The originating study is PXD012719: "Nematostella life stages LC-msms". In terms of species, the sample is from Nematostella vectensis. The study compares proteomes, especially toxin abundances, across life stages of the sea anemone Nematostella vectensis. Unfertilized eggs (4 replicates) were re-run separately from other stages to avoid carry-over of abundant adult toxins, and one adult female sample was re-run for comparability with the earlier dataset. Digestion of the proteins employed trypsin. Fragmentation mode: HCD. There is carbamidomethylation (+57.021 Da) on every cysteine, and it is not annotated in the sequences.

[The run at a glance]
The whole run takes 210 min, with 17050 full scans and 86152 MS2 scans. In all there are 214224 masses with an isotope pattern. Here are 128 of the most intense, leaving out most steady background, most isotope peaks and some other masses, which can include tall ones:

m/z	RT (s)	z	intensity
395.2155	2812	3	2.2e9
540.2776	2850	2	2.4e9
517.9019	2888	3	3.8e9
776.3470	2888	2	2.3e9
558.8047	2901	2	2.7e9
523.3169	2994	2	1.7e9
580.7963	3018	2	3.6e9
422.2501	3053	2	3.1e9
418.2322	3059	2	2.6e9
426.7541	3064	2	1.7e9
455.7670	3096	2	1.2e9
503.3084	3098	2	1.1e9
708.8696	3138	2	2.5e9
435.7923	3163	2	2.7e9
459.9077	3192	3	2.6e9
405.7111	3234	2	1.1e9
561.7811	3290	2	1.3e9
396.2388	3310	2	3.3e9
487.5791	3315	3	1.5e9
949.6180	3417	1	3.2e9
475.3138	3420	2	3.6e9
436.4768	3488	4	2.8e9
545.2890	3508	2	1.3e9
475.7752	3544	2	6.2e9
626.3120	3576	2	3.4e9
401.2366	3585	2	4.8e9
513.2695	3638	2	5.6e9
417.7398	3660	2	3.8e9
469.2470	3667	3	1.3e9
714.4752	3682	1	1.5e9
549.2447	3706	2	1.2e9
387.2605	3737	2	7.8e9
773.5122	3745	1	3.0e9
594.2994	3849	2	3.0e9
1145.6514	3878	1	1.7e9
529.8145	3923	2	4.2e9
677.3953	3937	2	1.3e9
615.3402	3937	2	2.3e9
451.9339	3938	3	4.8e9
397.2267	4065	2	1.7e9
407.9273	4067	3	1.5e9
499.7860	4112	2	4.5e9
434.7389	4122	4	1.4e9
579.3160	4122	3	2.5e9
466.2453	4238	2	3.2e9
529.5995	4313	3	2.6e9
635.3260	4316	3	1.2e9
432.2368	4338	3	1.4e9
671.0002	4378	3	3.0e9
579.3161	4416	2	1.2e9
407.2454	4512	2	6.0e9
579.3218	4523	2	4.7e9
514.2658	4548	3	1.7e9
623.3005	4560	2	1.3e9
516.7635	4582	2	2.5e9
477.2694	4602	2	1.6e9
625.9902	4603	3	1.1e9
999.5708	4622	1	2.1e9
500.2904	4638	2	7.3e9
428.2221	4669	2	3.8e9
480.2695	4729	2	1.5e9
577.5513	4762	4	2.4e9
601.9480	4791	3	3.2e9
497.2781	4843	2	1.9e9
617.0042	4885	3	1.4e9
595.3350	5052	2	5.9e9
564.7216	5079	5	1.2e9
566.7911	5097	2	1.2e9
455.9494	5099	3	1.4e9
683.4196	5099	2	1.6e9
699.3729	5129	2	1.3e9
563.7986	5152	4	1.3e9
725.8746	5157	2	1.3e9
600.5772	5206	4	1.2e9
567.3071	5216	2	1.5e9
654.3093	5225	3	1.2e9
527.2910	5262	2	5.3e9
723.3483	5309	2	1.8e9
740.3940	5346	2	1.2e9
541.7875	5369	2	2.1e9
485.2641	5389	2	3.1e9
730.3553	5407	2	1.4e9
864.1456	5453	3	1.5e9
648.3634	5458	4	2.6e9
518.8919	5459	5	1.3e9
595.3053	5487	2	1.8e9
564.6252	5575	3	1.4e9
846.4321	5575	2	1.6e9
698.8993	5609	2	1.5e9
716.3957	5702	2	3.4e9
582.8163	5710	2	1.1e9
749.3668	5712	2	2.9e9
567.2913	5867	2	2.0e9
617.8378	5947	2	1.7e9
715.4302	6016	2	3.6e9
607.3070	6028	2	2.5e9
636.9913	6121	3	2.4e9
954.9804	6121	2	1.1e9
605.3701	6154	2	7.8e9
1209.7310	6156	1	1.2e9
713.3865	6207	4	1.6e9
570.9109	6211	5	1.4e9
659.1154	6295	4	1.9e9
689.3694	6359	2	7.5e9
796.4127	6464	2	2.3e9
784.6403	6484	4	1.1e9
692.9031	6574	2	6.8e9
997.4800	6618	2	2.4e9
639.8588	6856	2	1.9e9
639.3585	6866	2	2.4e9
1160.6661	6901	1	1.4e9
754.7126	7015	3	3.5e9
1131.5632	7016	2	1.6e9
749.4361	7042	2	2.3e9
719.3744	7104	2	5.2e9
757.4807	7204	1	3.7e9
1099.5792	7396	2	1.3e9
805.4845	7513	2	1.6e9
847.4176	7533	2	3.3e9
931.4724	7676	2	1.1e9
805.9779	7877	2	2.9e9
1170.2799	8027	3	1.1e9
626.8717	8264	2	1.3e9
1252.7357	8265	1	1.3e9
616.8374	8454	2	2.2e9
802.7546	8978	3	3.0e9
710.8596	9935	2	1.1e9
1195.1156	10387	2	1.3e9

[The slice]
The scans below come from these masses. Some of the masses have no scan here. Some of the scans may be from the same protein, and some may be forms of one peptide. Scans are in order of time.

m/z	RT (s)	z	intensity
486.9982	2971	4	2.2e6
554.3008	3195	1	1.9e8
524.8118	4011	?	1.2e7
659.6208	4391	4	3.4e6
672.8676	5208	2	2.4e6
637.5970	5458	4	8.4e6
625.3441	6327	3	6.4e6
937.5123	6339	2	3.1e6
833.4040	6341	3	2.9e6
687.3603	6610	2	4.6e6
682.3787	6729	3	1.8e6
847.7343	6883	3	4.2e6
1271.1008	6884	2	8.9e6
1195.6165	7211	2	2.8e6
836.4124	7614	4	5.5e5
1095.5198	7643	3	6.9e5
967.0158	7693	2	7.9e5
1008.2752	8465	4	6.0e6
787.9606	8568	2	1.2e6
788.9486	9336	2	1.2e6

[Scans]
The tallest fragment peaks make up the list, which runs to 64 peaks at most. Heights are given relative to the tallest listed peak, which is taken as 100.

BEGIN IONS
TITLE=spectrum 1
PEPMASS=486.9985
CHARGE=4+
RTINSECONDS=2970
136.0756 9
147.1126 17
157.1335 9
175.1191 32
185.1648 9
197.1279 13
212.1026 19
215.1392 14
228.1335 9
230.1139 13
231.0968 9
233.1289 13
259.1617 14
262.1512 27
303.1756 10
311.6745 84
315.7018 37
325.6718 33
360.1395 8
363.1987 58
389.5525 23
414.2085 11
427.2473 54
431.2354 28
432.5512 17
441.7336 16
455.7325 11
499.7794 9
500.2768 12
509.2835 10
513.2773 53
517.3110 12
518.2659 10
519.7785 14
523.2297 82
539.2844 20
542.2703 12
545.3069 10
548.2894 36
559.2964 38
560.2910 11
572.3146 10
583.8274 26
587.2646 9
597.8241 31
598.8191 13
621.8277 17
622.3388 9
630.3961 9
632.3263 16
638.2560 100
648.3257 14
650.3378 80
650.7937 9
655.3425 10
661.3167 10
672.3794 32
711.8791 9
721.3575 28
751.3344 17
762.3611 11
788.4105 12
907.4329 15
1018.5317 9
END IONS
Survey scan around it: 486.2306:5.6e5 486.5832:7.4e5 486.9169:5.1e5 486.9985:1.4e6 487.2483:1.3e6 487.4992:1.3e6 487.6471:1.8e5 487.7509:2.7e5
Identified fragments: y1 175.1191 | y2 262.1512 | y3 363.1987 | y4 523.2297 | y5 638.2560 | y6 751.3344 | y8 907.4329 | y9++ 518.2659 | y11++ 648.3257 | y11+++ 432.5512 | b5 513.2773 | b6 650.3378 | b6++ 325.6718 | b8++ 455.7325 | b9++ 519.7785 | b10++ 548.2894 | b11++ 597.8241 | b13++ 711.8791 | b6-H2O 632.3263 | b10-H2O++ 539.2844 | a6 622.3388 | internal PYKGV 545.3069 | imm Y 136.0756
Match: AGRLDHPYKGVIDCTSR 99%
From: ADP/ATP translocase (NEMVEDRAFT_v1g239511, A7RN38)

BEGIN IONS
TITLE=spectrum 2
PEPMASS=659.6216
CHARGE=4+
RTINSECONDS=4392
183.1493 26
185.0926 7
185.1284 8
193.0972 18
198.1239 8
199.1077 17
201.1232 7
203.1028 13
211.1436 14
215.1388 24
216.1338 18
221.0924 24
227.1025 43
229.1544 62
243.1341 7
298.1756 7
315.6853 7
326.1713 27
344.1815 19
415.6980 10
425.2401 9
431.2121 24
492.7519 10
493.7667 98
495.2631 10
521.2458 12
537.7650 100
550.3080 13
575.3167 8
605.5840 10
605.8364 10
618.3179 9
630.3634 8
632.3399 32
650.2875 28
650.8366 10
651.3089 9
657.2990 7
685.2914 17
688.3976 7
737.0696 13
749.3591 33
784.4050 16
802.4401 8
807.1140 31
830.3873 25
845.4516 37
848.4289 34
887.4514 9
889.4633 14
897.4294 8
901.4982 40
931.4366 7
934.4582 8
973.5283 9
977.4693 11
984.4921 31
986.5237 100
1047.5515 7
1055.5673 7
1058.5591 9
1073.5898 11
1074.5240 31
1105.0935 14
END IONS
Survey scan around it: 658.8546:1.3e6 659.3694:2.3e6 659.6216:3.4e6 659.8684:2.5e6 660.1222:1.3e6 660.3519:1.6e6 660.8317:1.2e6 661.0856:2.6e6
Identified fragments: y8 901.4982 | y20++ 1055.5673 | y21++ 1105.0935 | y21+++ 737.0696 | y23+++ 807.1140 | y23++++ 605.5840 | b2 216.1338 | b11++ 575.3167 | b2-H2O 198.1239 | b2-NH3 199.1077 | y23++++ isotope 605.8364
Match: SKPIVESIAHSAIGNTKPLNETSLK at M+1 45%
From: glutamate formimidoyltransferase (NEMVEDRAFT_v1g93913, A7RUE4), if the peptide is right

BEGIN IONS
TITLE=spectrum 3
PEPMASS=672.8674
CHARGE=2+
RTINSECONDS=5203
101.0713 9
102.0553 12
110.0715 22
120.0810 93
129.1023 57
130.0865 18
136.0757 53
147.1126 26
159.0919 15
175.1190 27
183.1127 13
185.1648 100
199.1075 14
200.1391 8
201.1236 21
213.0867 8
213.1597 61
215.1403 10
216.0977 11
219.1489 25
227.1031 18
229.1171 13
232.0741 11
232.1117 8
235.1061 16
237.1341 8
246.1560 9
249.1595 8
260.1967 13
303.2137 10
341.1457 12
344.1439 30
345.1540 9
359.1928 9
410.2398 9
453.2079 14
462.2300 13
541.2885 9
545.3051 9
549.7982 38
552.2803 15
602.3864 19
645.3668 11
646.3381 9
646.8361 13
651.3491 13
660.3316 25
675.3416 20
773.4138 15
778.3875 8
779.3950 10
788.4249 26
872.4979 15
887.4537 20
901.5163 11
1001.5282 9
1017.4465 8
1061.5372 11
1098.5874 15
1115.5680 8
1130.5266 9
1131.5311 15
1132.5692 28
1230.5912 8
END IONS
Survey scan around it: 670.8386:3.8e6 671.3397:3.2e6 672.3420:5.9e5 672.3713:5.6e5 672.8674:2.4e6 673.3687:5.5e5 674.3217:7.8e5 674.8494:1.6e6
Identified fragments: y1 175.1190 | y2 246.1560 | y4 462.2300 | y6 675.3416 | y7 788.4249 | y8 901.5163 | y9 1061.5372 | y10 1132.5692 | b2 213.1597 | a2 185.1648 | imm E 102.0553
Match: LVACLLNVSEAR 99%
From: glutamate formimidoyltransferase (NEMVEDRAFT_v1g93913, A7RUE4)

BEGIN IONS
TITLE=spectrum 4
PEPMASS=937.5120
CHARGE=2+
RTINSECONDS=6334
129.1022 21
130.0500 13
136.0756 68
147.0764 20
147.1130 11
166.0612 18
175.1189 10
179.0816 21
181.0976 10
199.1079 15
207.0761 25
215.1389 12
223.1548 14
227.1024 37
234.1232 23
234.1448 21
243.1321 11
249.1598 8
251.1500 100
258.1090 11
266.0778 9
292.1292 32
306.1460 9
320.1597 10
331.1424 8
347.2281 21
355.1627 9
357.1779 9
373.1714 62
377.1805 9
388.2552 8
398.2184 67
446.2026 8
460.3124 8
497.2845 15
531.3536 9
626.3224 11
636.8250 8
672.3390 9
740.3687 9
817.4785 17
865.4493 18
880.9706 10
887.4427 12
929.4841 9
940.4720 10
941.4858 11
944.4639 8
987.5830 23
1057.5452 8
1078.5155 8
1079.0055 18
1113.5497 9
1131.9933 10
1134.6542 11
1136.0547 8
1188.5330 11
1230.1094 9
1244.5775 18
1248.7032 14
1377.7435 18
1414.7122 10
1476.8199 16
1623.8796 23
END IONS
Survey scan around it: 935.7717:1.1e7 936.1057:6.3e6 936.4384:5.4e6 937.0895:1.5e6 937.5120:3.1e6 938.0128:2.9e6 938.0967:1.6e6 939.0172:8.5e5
Identified fragments: y1 147.1130 | y2 234.1448 | y3 347.2281 | y4 460.3124 | y5 531.3536 | y9 817.4785 | y11 987.5830 | y12 1134.6542 | y13 1248.7032 | y14 1377.7435 | y15 1476.8199 | y16 1623.8796 | y17++ 880.9706 | b2 251.1500 | b3 398.2184 | b4 497.2845 | b5 626.3224 | b6 740.3687 | b7 887.4427 | b8 944.4639 | b9 1057.5452 | b12++ 636.8250 | b13++ 672.3390 | b14 1414.7122 | y1-H2O 129.1022 | a2 223.1548
Match: LHFVENFGLSGAAAIISK 99%
From: ADP/ATP translocase (NEMVEDRAFT_v1g239511, A7RN38)

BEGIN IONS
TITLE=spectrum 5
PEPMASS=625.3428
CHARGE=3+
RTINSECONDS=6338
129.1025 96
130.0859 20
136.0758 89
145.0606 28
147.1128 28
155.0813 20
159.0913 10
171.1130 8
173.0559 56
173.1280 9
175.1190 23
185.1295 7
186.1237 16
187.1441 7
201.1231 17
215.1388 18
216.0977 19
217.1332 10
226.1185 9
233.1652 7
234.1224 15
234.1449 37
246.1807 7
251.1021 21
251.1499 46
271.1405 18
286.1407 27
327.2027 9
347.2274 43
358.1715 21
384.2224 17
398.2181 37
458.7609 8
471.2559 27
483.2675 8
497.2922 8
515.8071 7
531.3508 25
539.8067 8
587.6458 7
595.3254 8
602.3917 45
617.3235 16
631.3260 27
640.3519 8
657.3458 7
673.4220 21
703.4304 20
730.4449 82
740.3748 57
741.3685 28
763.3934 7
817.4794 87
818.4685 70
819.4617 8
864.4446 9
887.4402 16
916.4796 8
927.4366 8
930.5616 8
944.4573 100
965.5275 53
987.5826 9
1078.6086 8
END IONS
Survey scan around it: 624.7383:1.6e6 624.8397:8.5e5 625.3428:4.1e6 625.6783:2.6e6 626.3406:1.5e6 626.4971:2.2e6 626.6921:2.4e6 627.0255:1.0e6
Same neutral mass as scan 4, at another charge and at about the same time. Shared peaks include scan 4's b7, b8, y1, y2, y3, y5, y9 and y11.
Identified fragments: y1 147.1128 | y2 234.1449 | y3 347.2274 | y5 531.3508 | y6 602.3917 | y7 673.4220 | y8 730.4449 | y9 817.4794 | y10 930.5616 | y11 987.5826 | y17+++ 587.6458 | b2 251.1499 | b3 398.2181 | b4 497.2922 | b6 740.3748 | b7 887.4402 | b8 944.4573 | y1-H2O 129.1025 | y1-NH3 130.0859 | b8-NH3 927.4366 | internal SG 145.0606 | internal GL 171.1130 | internal LS-CO 173.1280 | internal AI 185.1295 | internal LS 201.1231 | internal SGA 216.0977 | internal GAAA 271.1405 | internal AAAI 327.2027
Match: LHFVENFGLSGAAAIISK 99%
From: ADP/ATP translocase (NEMVEDRAFT_v1g239511, A7RN38)

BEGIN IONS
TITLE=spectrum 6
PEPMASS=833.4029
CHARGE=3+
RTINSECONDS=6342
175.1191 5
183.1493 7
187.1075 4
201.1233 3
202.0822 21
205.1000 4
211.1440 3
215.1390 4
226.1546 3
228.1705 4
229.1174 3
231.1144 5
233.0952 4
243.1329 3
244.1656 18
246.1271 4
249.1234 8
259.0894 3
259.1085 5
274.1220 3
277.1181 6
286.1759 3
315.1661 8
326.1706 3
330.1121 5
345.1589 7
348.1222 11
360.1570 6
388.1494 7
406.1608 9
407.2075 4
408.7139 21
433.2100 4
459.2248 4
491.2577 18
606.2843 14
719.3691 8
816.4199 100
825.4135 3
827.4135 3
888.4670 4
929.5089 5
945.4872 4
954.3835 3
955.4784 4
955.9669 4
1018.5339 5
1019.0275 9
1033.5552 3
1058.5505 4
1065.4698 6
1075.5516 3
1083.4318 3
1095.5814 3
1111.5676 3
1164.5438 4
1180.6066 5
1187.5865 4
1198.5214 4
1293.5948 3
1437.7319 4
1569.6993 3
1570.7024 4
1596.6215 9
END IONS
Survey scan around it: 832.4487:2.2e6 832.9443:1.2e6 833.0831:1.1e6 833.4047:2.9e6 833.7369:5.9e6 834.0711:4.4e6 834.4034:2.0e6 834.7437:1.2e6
Identified fragments: y1 175.1191 | y5 491.2577 | y6 606.2843 | y7 719.3691 | y8 816.4199 | y8++ 408.7139 | y9 929.5089 | y10 1058.5505 | y11 1187.5865 | b2 277.1181 | b3 406.1608 | b10 1198.5214 | b13 1569.6993 | b2-H2O 259.1085 | b3-H2O 388.1494 | b11-H2O 1293.5948 | a2 249.1234 | internal IP-CO 183.1493 | internal EV-CO 201.1233 | internal IP 211.1440 | internal TI 215.1390 | internal EV 229.1174 | internal IE 243.1329 | internal PLD 326.1706 | internal FEVG 433.2100 | b13 isotope 1570.7024
Match: EFEVGEDKYTIEEIPLDSGATR 99%
From: Uncharacterized protein (NEMVEDRAFT_v1g243058, A7S5T2)

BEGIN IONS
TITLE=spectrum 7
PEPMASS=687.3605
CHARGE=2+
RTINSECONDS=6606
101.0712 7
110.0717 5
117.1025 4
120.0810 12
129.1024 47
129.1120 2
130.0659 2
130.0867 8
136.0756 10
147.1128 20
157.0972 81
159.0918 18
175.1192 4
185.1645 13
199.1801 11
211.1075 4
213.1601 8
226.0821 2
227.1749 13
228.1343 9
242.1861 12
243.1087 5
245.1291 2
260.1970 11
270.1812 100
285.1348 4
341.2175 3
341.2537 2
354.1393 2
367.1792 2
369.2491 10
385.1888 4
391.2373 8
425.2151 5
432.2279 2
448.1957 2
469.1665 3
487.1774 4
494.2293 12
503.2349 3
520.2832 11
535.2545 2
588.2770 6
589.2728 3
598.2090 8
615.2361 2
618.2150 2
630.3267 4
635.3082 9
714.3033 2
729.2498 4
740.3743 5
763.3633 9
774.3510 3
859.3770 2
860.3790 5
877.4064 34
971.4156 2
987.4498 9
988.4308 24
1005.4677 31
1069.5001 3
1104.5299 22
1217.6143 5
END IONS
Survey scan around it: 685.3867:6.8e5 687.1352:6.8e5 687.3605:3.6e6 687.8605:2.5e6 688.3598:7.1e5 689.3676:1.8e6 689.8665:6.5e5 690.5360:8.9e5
Identified fragments: y1 147.1128 | y2 260.1970 | y3 391.2373 | y4 520.2832 | y5 635.3082 | y6 763.3633 | y7 877.4064 | y8 1005.4677 | y8++ 503.2349 | y9 1104.5299 | y10 1217.6143 | b1 157.0972 | b2 270.1812 | b3 369.2491 | y1-NH3 130.0867 | y7-NH3 860.3790 | y8-H2O 987.4498 | y8-NH3 988.4308 | y8-H2O++ 494.2293 | a1 129.1024 | a2 242.1861 | a3 341.2537 | internal LV-CO 185.1645 | internal LV 213.1601 | internal VQ 228.1343 | internal QN 243.1087 | internal LVQ 341.2175 | internal NQDE 487.1774 | imm Q 101.0712
Match: (carb)-LLVQNQDEMLK 90%
From: ADP/ATP translocase (NEMVEDRAFT_v1g239511, A7RN38)

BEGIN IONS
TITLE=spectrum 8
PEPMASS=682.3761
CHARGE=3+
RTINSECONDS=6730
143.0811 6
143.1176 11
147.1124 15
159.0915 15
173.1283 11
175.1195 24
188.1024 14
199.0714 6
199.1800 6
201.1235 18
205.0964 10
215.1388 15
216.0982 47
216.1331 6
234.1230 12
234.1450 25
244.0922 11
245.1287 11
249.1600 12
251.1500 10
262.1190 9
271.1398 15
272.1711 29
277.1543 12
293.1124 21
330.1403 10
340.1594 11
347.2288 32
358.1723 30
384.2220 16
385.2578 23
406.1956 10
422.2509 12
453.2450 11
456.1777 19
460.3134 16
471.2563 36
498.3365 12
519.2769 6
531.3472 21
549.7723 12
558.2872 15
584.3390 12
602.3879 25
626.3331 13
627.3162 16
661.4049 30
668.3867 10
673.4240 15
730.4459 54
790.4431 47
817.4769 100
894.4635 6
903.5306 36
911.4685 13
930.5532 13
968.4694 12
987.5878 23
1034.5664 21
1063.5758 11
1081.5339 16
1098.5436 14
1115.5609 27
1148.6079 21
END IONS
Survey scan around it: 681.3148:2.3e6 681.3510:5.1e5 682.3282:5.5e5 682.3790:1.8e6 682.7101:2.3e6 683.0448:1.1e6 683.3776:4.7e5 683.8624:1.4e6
Against scan 4, the neutral mass is about 171.10 Da heavier. Shared peaks include scan 4's y1, y2, y3, y4, y5, y9 and y11. Moved by the same mass: scan 4's b2 to 422.2509 (b3 here), b4 to 668.3867 (b5 here), b6 to 911.4685 (b7 here), b8 to 1115.5609 (b9 here).
Identified fragments: y1 147.1124 | y2 234.1450 | y3 347.2288 | y4 460.3134 | y5 531.3472 | y6 602.3879 | y7 673.4240 | y8 730.4459 | y9 817.4769 | y10 930.5532 | y11 987.5878 | b3 422.2509 | b5 668.3867 | b7 911.4685 | b9 1115.5609 | b9++ 558.2872 | y2-H2O 216.1331 | b9-NH3 1098.5436 | b9-NH3++ 549.7723 | internal SGA 216.0982 | internal GAAA 271.1398
Match: (carb)-KLHFVENFGLSGAAAIISK 70%; K(carb)LHFVENFGLSGAAAIISK 20%
From: ADP/ATP translocase (NEMVEDRAFT_v1g239511, A7RN38)

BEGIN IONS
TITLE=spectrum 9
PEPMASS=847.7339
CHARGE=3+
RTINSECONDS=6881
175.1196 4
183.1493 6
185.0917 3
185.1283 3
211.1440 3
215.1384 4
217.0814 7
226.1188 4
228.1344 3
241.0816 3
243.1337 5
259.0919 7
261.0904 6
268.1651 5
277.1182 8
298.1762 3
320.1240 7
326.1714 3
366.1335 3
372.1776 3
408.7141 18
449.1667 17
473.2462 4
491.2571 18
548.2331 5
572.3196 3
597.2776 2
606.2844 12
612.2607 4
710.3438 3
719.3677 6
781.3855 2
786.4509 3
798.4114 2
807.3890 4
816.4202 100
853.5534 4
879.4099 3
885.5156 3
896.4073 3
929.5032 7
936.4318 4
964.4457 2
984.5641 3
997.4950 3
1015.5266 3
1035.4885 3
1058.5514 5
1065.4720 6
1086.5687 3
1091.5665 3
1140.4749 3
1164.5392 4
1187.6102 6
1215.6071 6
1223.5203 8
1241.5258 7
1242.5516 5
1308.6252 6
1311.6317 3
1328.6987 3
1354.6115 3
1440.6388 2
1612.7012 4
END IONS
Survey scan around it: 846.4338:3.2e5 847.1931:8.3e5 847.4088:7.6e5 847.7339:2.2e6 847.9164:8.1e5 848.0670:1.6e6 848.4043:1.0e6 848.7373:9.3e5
Relative to scan 6, the neutral mass is about 42.99 Da heavier. The peaks in common include scan 6's y1, y5, y6, y7, y8, y8++, y9 and y10. Shifted by that mass: scan 6's b10 to 1241.5258, b13 to 1612.7012.
Identified fragments: y1 175.1196 | y5 491.2571 | y6 606.2844 | y7 719.3677 | y8 816.4202 | y8++ 408.7141 | y9 929.5032 | y10 1058.5514 | y18++ 997.4950 | b2 320.1240 | b3 449.1667 | b4 548.2331 | b9 1140.4749 | b10 1241.5258 | b11 1354.6115 | b13 1612.7012 | y5-H2O 473.2462 | y8-H2O 798.4114 | b10-H2O 1223.5203 | b10-H2O++ 612.2607 | internal IP-CO 183.1493 | internal IP 211.1440 | internal TI 215.1384 | internal EE-H2O 241.0816 | internal IE 243.1337 | internal EE 259.0919 | internal FE 277.1182 | internal PLD 326.1714 | internal IEE 372.1776
Match: (carb)-EFEVGEDKYTIEEIPLDSGATR 90%
From: Uncharacterized protein (NEMVEDRAFT_v1g243058, A7S5T2)

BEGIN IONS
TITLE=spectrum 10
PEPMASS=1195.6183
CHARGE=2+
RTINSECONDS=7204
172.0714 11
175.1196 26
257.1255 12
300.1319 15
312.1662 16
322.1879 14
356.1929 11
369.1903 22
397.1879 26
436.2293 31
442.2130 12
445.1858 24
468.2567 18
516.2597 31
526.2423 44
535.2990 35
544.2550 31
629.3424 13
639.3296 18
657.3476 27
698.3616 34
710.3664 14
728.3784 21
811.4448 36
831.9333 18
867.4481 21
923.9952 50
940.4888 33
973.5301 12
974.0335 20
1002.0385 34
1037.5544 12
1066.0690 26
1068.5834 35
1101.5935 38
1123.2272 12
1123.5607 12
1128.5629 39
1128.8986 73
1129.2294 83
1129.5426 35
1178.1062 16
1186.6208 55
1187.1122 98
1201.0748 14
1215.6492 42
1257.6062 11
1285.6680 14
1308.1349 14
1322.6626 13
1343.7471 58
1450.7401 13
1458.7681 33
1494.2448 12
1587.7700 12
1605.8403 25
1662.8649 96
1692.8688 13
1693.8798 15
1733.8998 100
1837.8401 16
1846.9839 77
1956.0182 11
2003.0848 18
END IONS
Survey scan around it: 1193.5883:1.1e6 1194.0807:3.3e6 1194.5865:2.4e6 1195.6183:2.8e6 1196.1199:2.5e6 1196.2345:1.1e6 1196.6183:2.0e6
Identified fragments: y1 175.1196 | y2 322.1879 | y3 436.2293 | y4 535.2990 | y5 698.3616 | y6 811.4448 | y7 940.4888 | y8 1068.5834 | y9 1215.6492 | y10 1343.7471 | y11 1458.7681 | y12 1605.8403 | y13 1662.8649 | y13++ 831.9333 | y14 1733.8998 | y14++ 867.4481 | y15 1846.9839 | y15++ 923.9952 | y16++ 973.5301 | y17 2003.0848 | y17++ 1002.0385 | y18++ 1037.5544 | y19++ 1066.0690 | y20++ 1101.5935 | b6 445.1858 | b7 544.2550 | b9 728.3784 | b14 1322.6626 | b15 1450.7401 | b17 1692.8688 | b7-H2O 526.2423 | b8-H2O 639.3296 | b9-H2O 710.3664 | a7 516.2597 | p-H2O++ 1186.6208 | p-NH3++ 1187.1122 | internal AGAG 257.1255 | y16++ isotope 974.0335 | b17 isotope 1693.8798
Match: GMAGAGVLAGFDKFKELYVNFR 99%
From: ADP/ATP translocase (NEMVEDRAFT_v1g239511, A7RN38)

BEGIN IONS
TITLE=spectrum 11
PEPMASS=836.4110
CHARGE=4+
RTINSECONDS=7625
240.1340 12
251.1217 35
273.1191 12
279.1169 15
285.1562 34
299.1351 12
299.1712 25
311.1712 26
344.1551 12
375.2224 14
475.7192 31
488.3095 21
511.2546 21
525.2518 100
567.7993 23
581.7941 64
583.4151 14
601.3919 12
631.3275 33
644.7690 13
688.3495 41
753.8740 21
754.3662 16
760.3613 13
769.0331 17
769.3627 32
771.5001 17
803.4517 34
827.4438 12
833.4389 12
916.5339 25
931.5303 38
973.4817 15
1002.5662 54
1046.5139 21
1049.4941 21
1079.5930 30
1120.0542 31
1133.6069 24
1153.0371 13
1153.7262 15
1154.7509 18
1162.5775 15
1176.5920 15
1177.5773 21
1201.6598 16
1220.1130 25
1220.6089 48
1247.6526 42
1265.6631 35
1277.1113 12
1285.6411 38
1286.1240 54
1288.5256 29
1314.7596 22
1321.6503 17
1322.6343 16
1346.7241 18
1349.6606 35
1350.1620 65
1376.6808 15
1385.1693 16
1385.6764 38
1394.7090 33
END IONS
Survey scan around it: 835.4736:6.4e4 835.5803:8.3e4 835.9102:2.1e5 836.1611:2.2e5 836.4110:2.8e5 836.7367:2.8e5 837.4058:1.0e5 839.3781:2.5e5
Identified fragments: y17++ 1046.5139 | y18++ 1120.0542 | y19++ 1176.5920 | y20++ 1220.1130 | y21++ 1285.6411 | y23++ 1349.6606 | y24++ 1385.1693 | b3 299.1712 | b24++ 1277.1113 | y5-NH3++ 251.1217 | y24-NH3++ 1376.6808 | y20++ isotope 1220.6089 | y23++ isotope 1350.1620 | y24++ isotope 1385.6764
Match: NIASGGAAGAMSLFFVYSLDYCRTRLANDAK at M+3 85%
From: ADP/ATP translocase (NEMVEDRAFT_v1g239511, A7RN38)

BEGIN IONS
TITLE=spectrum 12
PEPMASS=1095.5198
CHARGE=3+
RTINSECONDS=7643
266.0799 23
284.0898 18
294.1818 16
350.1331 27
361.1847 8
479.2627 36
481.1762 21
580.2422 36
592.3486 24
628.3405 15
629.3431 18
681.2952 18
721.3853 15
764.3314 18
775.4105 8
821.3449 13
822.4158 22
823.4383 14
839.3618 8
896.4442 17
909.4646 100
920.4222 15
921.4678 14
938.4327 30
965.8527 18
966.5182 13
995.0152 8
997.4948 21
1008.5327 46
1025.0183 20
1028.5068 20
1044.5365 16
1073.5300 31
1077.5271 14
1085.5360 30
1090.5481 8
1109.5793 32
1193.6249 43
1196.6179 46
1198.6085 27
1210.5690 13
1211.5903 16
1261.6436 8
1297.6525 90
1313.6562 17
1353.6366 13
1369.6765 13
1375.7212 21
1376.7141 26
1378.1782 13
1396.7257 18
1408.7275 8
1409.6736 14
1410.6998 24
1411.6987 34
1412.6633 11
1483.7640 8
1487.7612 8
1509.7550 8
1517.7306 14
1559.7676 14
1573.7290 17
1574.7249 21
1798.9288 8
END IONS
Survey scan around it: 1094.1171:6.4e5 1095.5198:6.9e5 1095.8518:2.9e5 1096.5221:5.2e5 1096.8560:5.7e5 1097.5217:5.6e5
Identified fragments: y2 294.1818 | y5 479.2627 | y6 592.3486 | y7 721.3853 | y9 909.4646 | y10 1008.5327 | y11 1109.5793 | y12 1196.6179 | y13 1297.6525 | y14 1396.7257 | y15 1483.7640 | b3 350.1331 | b4 481.1762 | b5 580.2422 | b6 681.2952 | b8 839.3618 | b9 938.4327 | b7-H2O 764.3314 | b8-H2O 821.3449 | b9-H2O 920.4222
Match: ADYMVTTGVTQTEETSSSVTSTVSTEIGGAFK 99%
From: Uncharacterized protein (NEMVEDRAFT_v1g243058, A7S5T2)

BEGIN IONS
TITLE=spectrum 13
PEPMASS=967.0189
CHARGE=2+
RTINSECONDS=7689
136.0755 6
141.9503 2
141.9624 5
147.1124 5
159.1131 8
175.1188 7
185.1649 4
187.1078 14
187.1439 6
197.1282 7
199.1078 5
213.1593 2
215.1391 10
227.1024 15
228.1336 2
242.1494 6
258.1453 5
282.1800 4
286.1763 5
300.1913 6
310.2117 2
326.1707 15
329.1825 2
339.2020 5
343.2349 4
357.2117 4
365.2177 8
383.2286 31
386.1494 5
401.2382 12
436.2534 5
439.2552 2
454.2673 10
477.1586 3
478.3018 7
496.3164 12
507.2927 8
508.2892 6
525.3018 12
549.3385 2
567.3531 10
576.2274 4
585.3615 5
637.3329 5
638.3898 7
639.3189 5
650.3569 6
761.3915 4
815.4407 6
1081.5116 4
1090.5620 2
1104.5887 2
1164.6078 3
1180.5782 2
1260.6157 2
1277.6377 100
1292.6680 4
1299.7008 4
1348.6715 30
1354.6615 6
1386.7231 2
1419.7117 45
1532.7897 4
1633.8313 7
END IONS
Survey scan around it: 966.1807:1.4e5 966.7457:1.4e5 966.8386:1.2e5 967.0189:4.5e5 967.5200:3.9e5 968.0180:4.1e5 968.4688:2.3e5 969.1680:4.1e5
Identified fragments: y1 175.1188 | y4 508.2892 | y5 637.3329 | y9 1081.5116 | y10 1180.5782 | y11 1277.6377 | y11++ 639.3189 | y12 1348.6715 | y13 1419.7117 | y14 1532.7897 | y15 1633.8313 | b2 187.1078 | b3 300.1913 | b4 401.2382 | b6 585.3615 | y11-NH3 1260.6157 | b3-H2O 282.1800 | b4-H2O 383.2286 | b5-H2O 496.3164 | b6-H2O 567.3531 | b7-H2O 638.3898 | a2 159.1131 | internal VI-CO 185.1649 | internal IT-CO 187.1439 | internal PV 197.1282 | internal VI 213.1593 | internal IT 215.1391 | internal TIA 286.1763 | internal AAPV 339.2020 | internal TIAA 357.2117
Match: SVITIAAPVDSIEESVFR 99%
From: glutamate formimidoyltransferase (NEMVEDRAFT_v1g93913, A7RUE4)

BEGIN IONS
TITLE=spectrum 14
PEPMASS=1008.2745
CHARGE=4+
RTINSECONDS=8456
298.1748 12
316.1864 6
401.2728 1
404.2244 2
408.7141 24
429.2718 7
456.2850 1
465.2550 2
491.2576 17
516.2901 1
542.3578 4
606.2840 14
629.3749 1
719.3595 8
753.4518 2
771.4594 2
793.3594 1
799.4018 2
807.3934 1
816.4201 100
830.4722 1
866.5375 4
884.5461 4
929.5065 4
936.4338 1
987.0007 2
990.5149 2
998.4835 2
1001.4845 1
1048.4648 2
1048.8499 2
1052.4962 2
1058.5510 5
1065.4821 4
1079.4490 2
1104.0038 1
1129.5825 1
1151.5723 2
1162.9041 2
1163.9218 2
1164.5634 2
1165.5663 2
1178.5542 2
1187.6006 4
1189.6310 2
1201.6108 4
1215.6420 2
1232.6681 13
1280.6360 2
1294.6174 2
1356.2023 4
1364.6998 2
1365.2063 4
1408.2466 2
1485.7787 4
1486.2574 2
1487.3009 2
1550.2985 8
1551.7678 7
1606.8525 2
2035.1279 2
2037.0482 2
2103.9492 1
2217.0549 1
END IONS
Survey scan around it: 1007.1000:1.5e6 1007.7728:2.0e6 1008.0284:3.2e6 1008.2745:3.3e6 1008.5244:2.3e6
Identified fragments: y4 404.2244 | y5 491.2576 | y6 606.2840 | y7 719.3595 | y8 816.4201 | y8++ 408.7141 | y9 929.5065 | y9++ 465.2550 | y10 1058.5510 | y11 1187.6006 | y28+++ 1048.8499 | y31+++ 1162.9041 | b3 316.1864 | b4 429.2718 | b5 542.3578 | b7 771.4594 | b8 884.5461 | b15++ 830.4722 | b18 2035.1279 | b22++ 1232.6681 | b24++ 1364.6998 | b26++ 1485.7787 | b27++ 1550.2985 | b28++ 1606.8525 | y8-NH3 799.4018 | b3-H2O 298.1748 | b7-H2O 753.4518 | b8-H2O 866.5375 | b24-NH3++ 1356.2023 | internal ILTQ 456.2850 | b24++ isotope 1365.2063
Match: TTIILTQLIGNYAKEFEVGEDKYTIEEIPLDSGATR at M+2 90%
From: Uncharacterized protein (NEMVEDRAFT_v1g243058, A7S5T2)

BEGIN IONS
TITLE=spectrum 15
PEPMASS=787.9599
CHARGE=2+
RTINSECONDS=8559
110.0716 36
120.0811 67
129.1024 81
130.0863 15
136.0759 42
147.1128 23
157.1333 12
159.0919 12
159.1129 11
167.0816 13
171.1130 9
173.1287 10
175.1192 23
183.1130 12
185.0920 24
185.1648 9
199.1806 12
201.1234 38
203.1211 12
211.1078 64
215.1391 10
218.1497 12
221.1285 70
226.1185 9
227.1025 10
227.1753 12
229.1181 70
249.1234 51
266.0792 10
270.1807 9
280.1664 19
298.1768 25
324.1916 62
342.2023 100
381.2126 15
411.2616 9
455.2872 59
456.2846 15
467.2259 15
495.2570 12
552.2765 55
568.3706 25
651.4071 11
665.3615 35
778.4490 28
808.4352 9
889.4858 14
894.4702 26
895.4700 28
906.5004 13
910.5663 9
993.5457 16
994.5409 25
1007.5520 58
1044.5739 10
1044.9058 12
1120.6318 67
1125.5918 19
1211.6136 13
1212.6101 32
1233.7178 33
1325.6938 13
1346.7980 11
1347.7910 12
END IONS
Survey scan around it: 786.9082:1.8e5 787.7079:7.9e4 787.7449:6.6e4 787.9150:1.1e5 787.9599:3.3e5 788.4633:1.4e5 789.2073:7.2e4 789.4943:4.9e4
Identified fragments: y1 147.1128 | y2 218.1497 | y3 381.2126 | y4 495.2570 | y5 552.2765 | y6 665.3615 | y7 778.4490 | y8 906.5004 | y9 1007.5520 | y10 1120.6318 | y11 1233.7178 | y12 1346.7980 | b2 229.1181 | b3 342.2023 | b4 455.2872 | b5 568.3706 | b8 910.5663 | y1-H2O 129.1024 | y1-NH3 130.0863 | y8-NH3 889.4858 | b2-H2O 211.1078 | b3-H2O 324.1916 | b6-H2O 651.4071 | a2 201.1234 | internal IG 171.1130 | internal II-CO 199.1806 | internal TI 215.1391 | internal II 227.1753 | internal ILTQ 456.2846 | imm Y 136.0759 | y12 isotope 1347.7910
Match: (+26)-TTIILTQLIGNYAK 90%
From: Uncharacterized protein (NEMVEDRAFT_v1g243058, A7S5T2)

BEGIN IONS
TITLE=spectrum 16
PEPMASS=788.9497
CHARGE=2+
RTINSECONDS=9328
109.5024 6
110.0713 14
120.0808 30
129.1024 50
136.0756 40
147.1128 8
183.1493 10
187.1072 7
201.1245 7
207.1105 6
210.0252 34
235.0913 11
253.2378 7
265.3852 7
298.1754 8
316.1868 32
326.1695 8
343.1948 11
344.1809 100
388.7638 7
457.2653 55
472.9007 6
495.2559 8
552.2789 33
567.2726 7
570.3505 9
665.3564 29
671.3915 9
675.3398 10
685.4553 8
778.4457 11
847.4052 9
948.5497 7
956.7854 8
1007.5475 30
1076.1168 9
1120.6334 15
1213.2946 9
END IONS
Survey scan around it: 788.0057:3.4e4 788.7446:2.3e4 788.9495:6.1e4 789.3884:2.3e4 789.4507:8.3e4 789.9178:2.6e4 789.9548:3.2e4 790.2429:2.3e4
Compared with scan 15, this peptide measures about 1.98 Da heavier. Recurring here: scan 15's y1, y4, y5, y6, y7, y9 and y10. Moved by the same mass: scan 15's b3 to 344.1809, b4 to 457.2653, b5 to 570.3505.
Identified fragments: y1 147.1128 | y4 495.2559 | y5 552.2789 | y6 665.3564 | y7 778.4457 | y9 1007.5475 | y10 1120.6334 | b3 344.1809 | b4 457.2653 | b5 570.3505 | b6 671.3915 | y1-H2O 129.1024 | y2-NH3 201.1245 | b3-H2O 326.1695 | a3 316.1868 | internal LTQ 343.1948 | imm Y 136.0756
Match: (fo)-TTIILTQLIGNYAK 90%
From: Uncharacterized protein (NEMVEDRAFT_v1g243058, A7S5T2)

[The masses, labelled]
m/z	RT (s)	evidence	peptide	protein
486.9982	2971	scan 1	AGRLDHPYKGVIDCTSR	ADP/ATP translocase (A7RN38)
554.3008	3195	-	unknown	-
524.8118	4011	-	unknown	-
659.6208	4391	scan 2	SKPIVESIAHSAIGNTKPLNETSLK at M+1 (only a guess)	glutamate formimidoyltransferase (A7RUE4), if the peptide is right
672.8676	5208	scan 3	LVACLLNVSEAR	glutamate formimidoyltransferase (A7RUE4)
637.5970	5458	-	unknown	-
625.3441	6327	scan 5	LHFVENFGLSGAAAIISK	ADP/ATP translocase (A7RN38)
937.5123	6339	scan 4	LHFVENFGLSGAAAIISK	ADP/ATP translocase (A7RN38)
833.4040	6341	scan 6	EFEVGEDKYTIEEIPLDSGATR	Uncharacterized protein (A7S5T2)
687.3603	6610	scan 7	(carb)-LLVQNQDEMLK	ADP/ATP translocase (A7RN38)
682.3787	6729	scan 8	(carb)-KLHFVENFGLSGAAAIISK (site uncertain)	ADP/ATP translocase (A7RN38)
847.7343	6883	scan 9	(carb)-EFEVGEDKYTIEEIPLDSGATR	Uncharacterized protein (A7S5T2)
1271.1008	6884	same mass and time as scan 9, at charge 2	(carb)-EFEVGEDKYTIEEIPLDSGATR	Uncharacterized protein (A7S5T2)
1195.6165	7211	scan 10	GMAGAGVLAGFDKFKELYVNFR	ADP/ATP translocase (A7RN38)
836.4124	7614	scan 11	NIASGGAAGAMSLFFVYSLDYCRTRLANDAK at M+3	ADP/ATP translocase (A7RN38)
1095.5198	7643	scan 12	ADYMVTTGVTQTEETSSSVTSTVSTEIGGAFK	Uncharacterized protein (A7S5T2)
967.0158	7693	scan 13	SVITIAAPVDSIEESVFR	glutamate formimidoyltransferase (A7RUE4)
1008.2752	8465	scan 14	TTIILTQLIGNYAKEFEVGEDKYTIEEIPLDSGATR at M+2	Uncharacterized protein (A7S5T2)
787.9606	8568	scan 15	(+26)-TTIILTQLIGNYAK	Uncharacterized protein (A7S5T2)
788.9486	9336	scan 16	(fo)-TTIILTQLIGNYAK	Uncharacterized protein (A7S5T2)

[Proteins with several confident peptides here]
- Scans 1, 4, 5, 7, 8, 10 and 11: 6 peptides of ADP/ATP translocase (NEMVEDRAFT_v1g239511, A7RN38). These scans cover residues 6-24, 35-62, 116-146 and 279-300 of its 304 residues.
- Scans 3 and 13: 2 peptides of glutamate formimidoyltransferase (NEMVEDRAFT_v1g93913, A7RUE4). These scans cover residues 6-17 and 59-76 of its 317 residues. Scan 2 may belong here too.
- Scans 6, 9, 12, 14, 15 and 16: 4 peptides of Uncharacterized protein (NEMVEDRAFT_v1g243058, A7S5T2). These scans cover residues 207-238 and 276-311 of its 329 residues.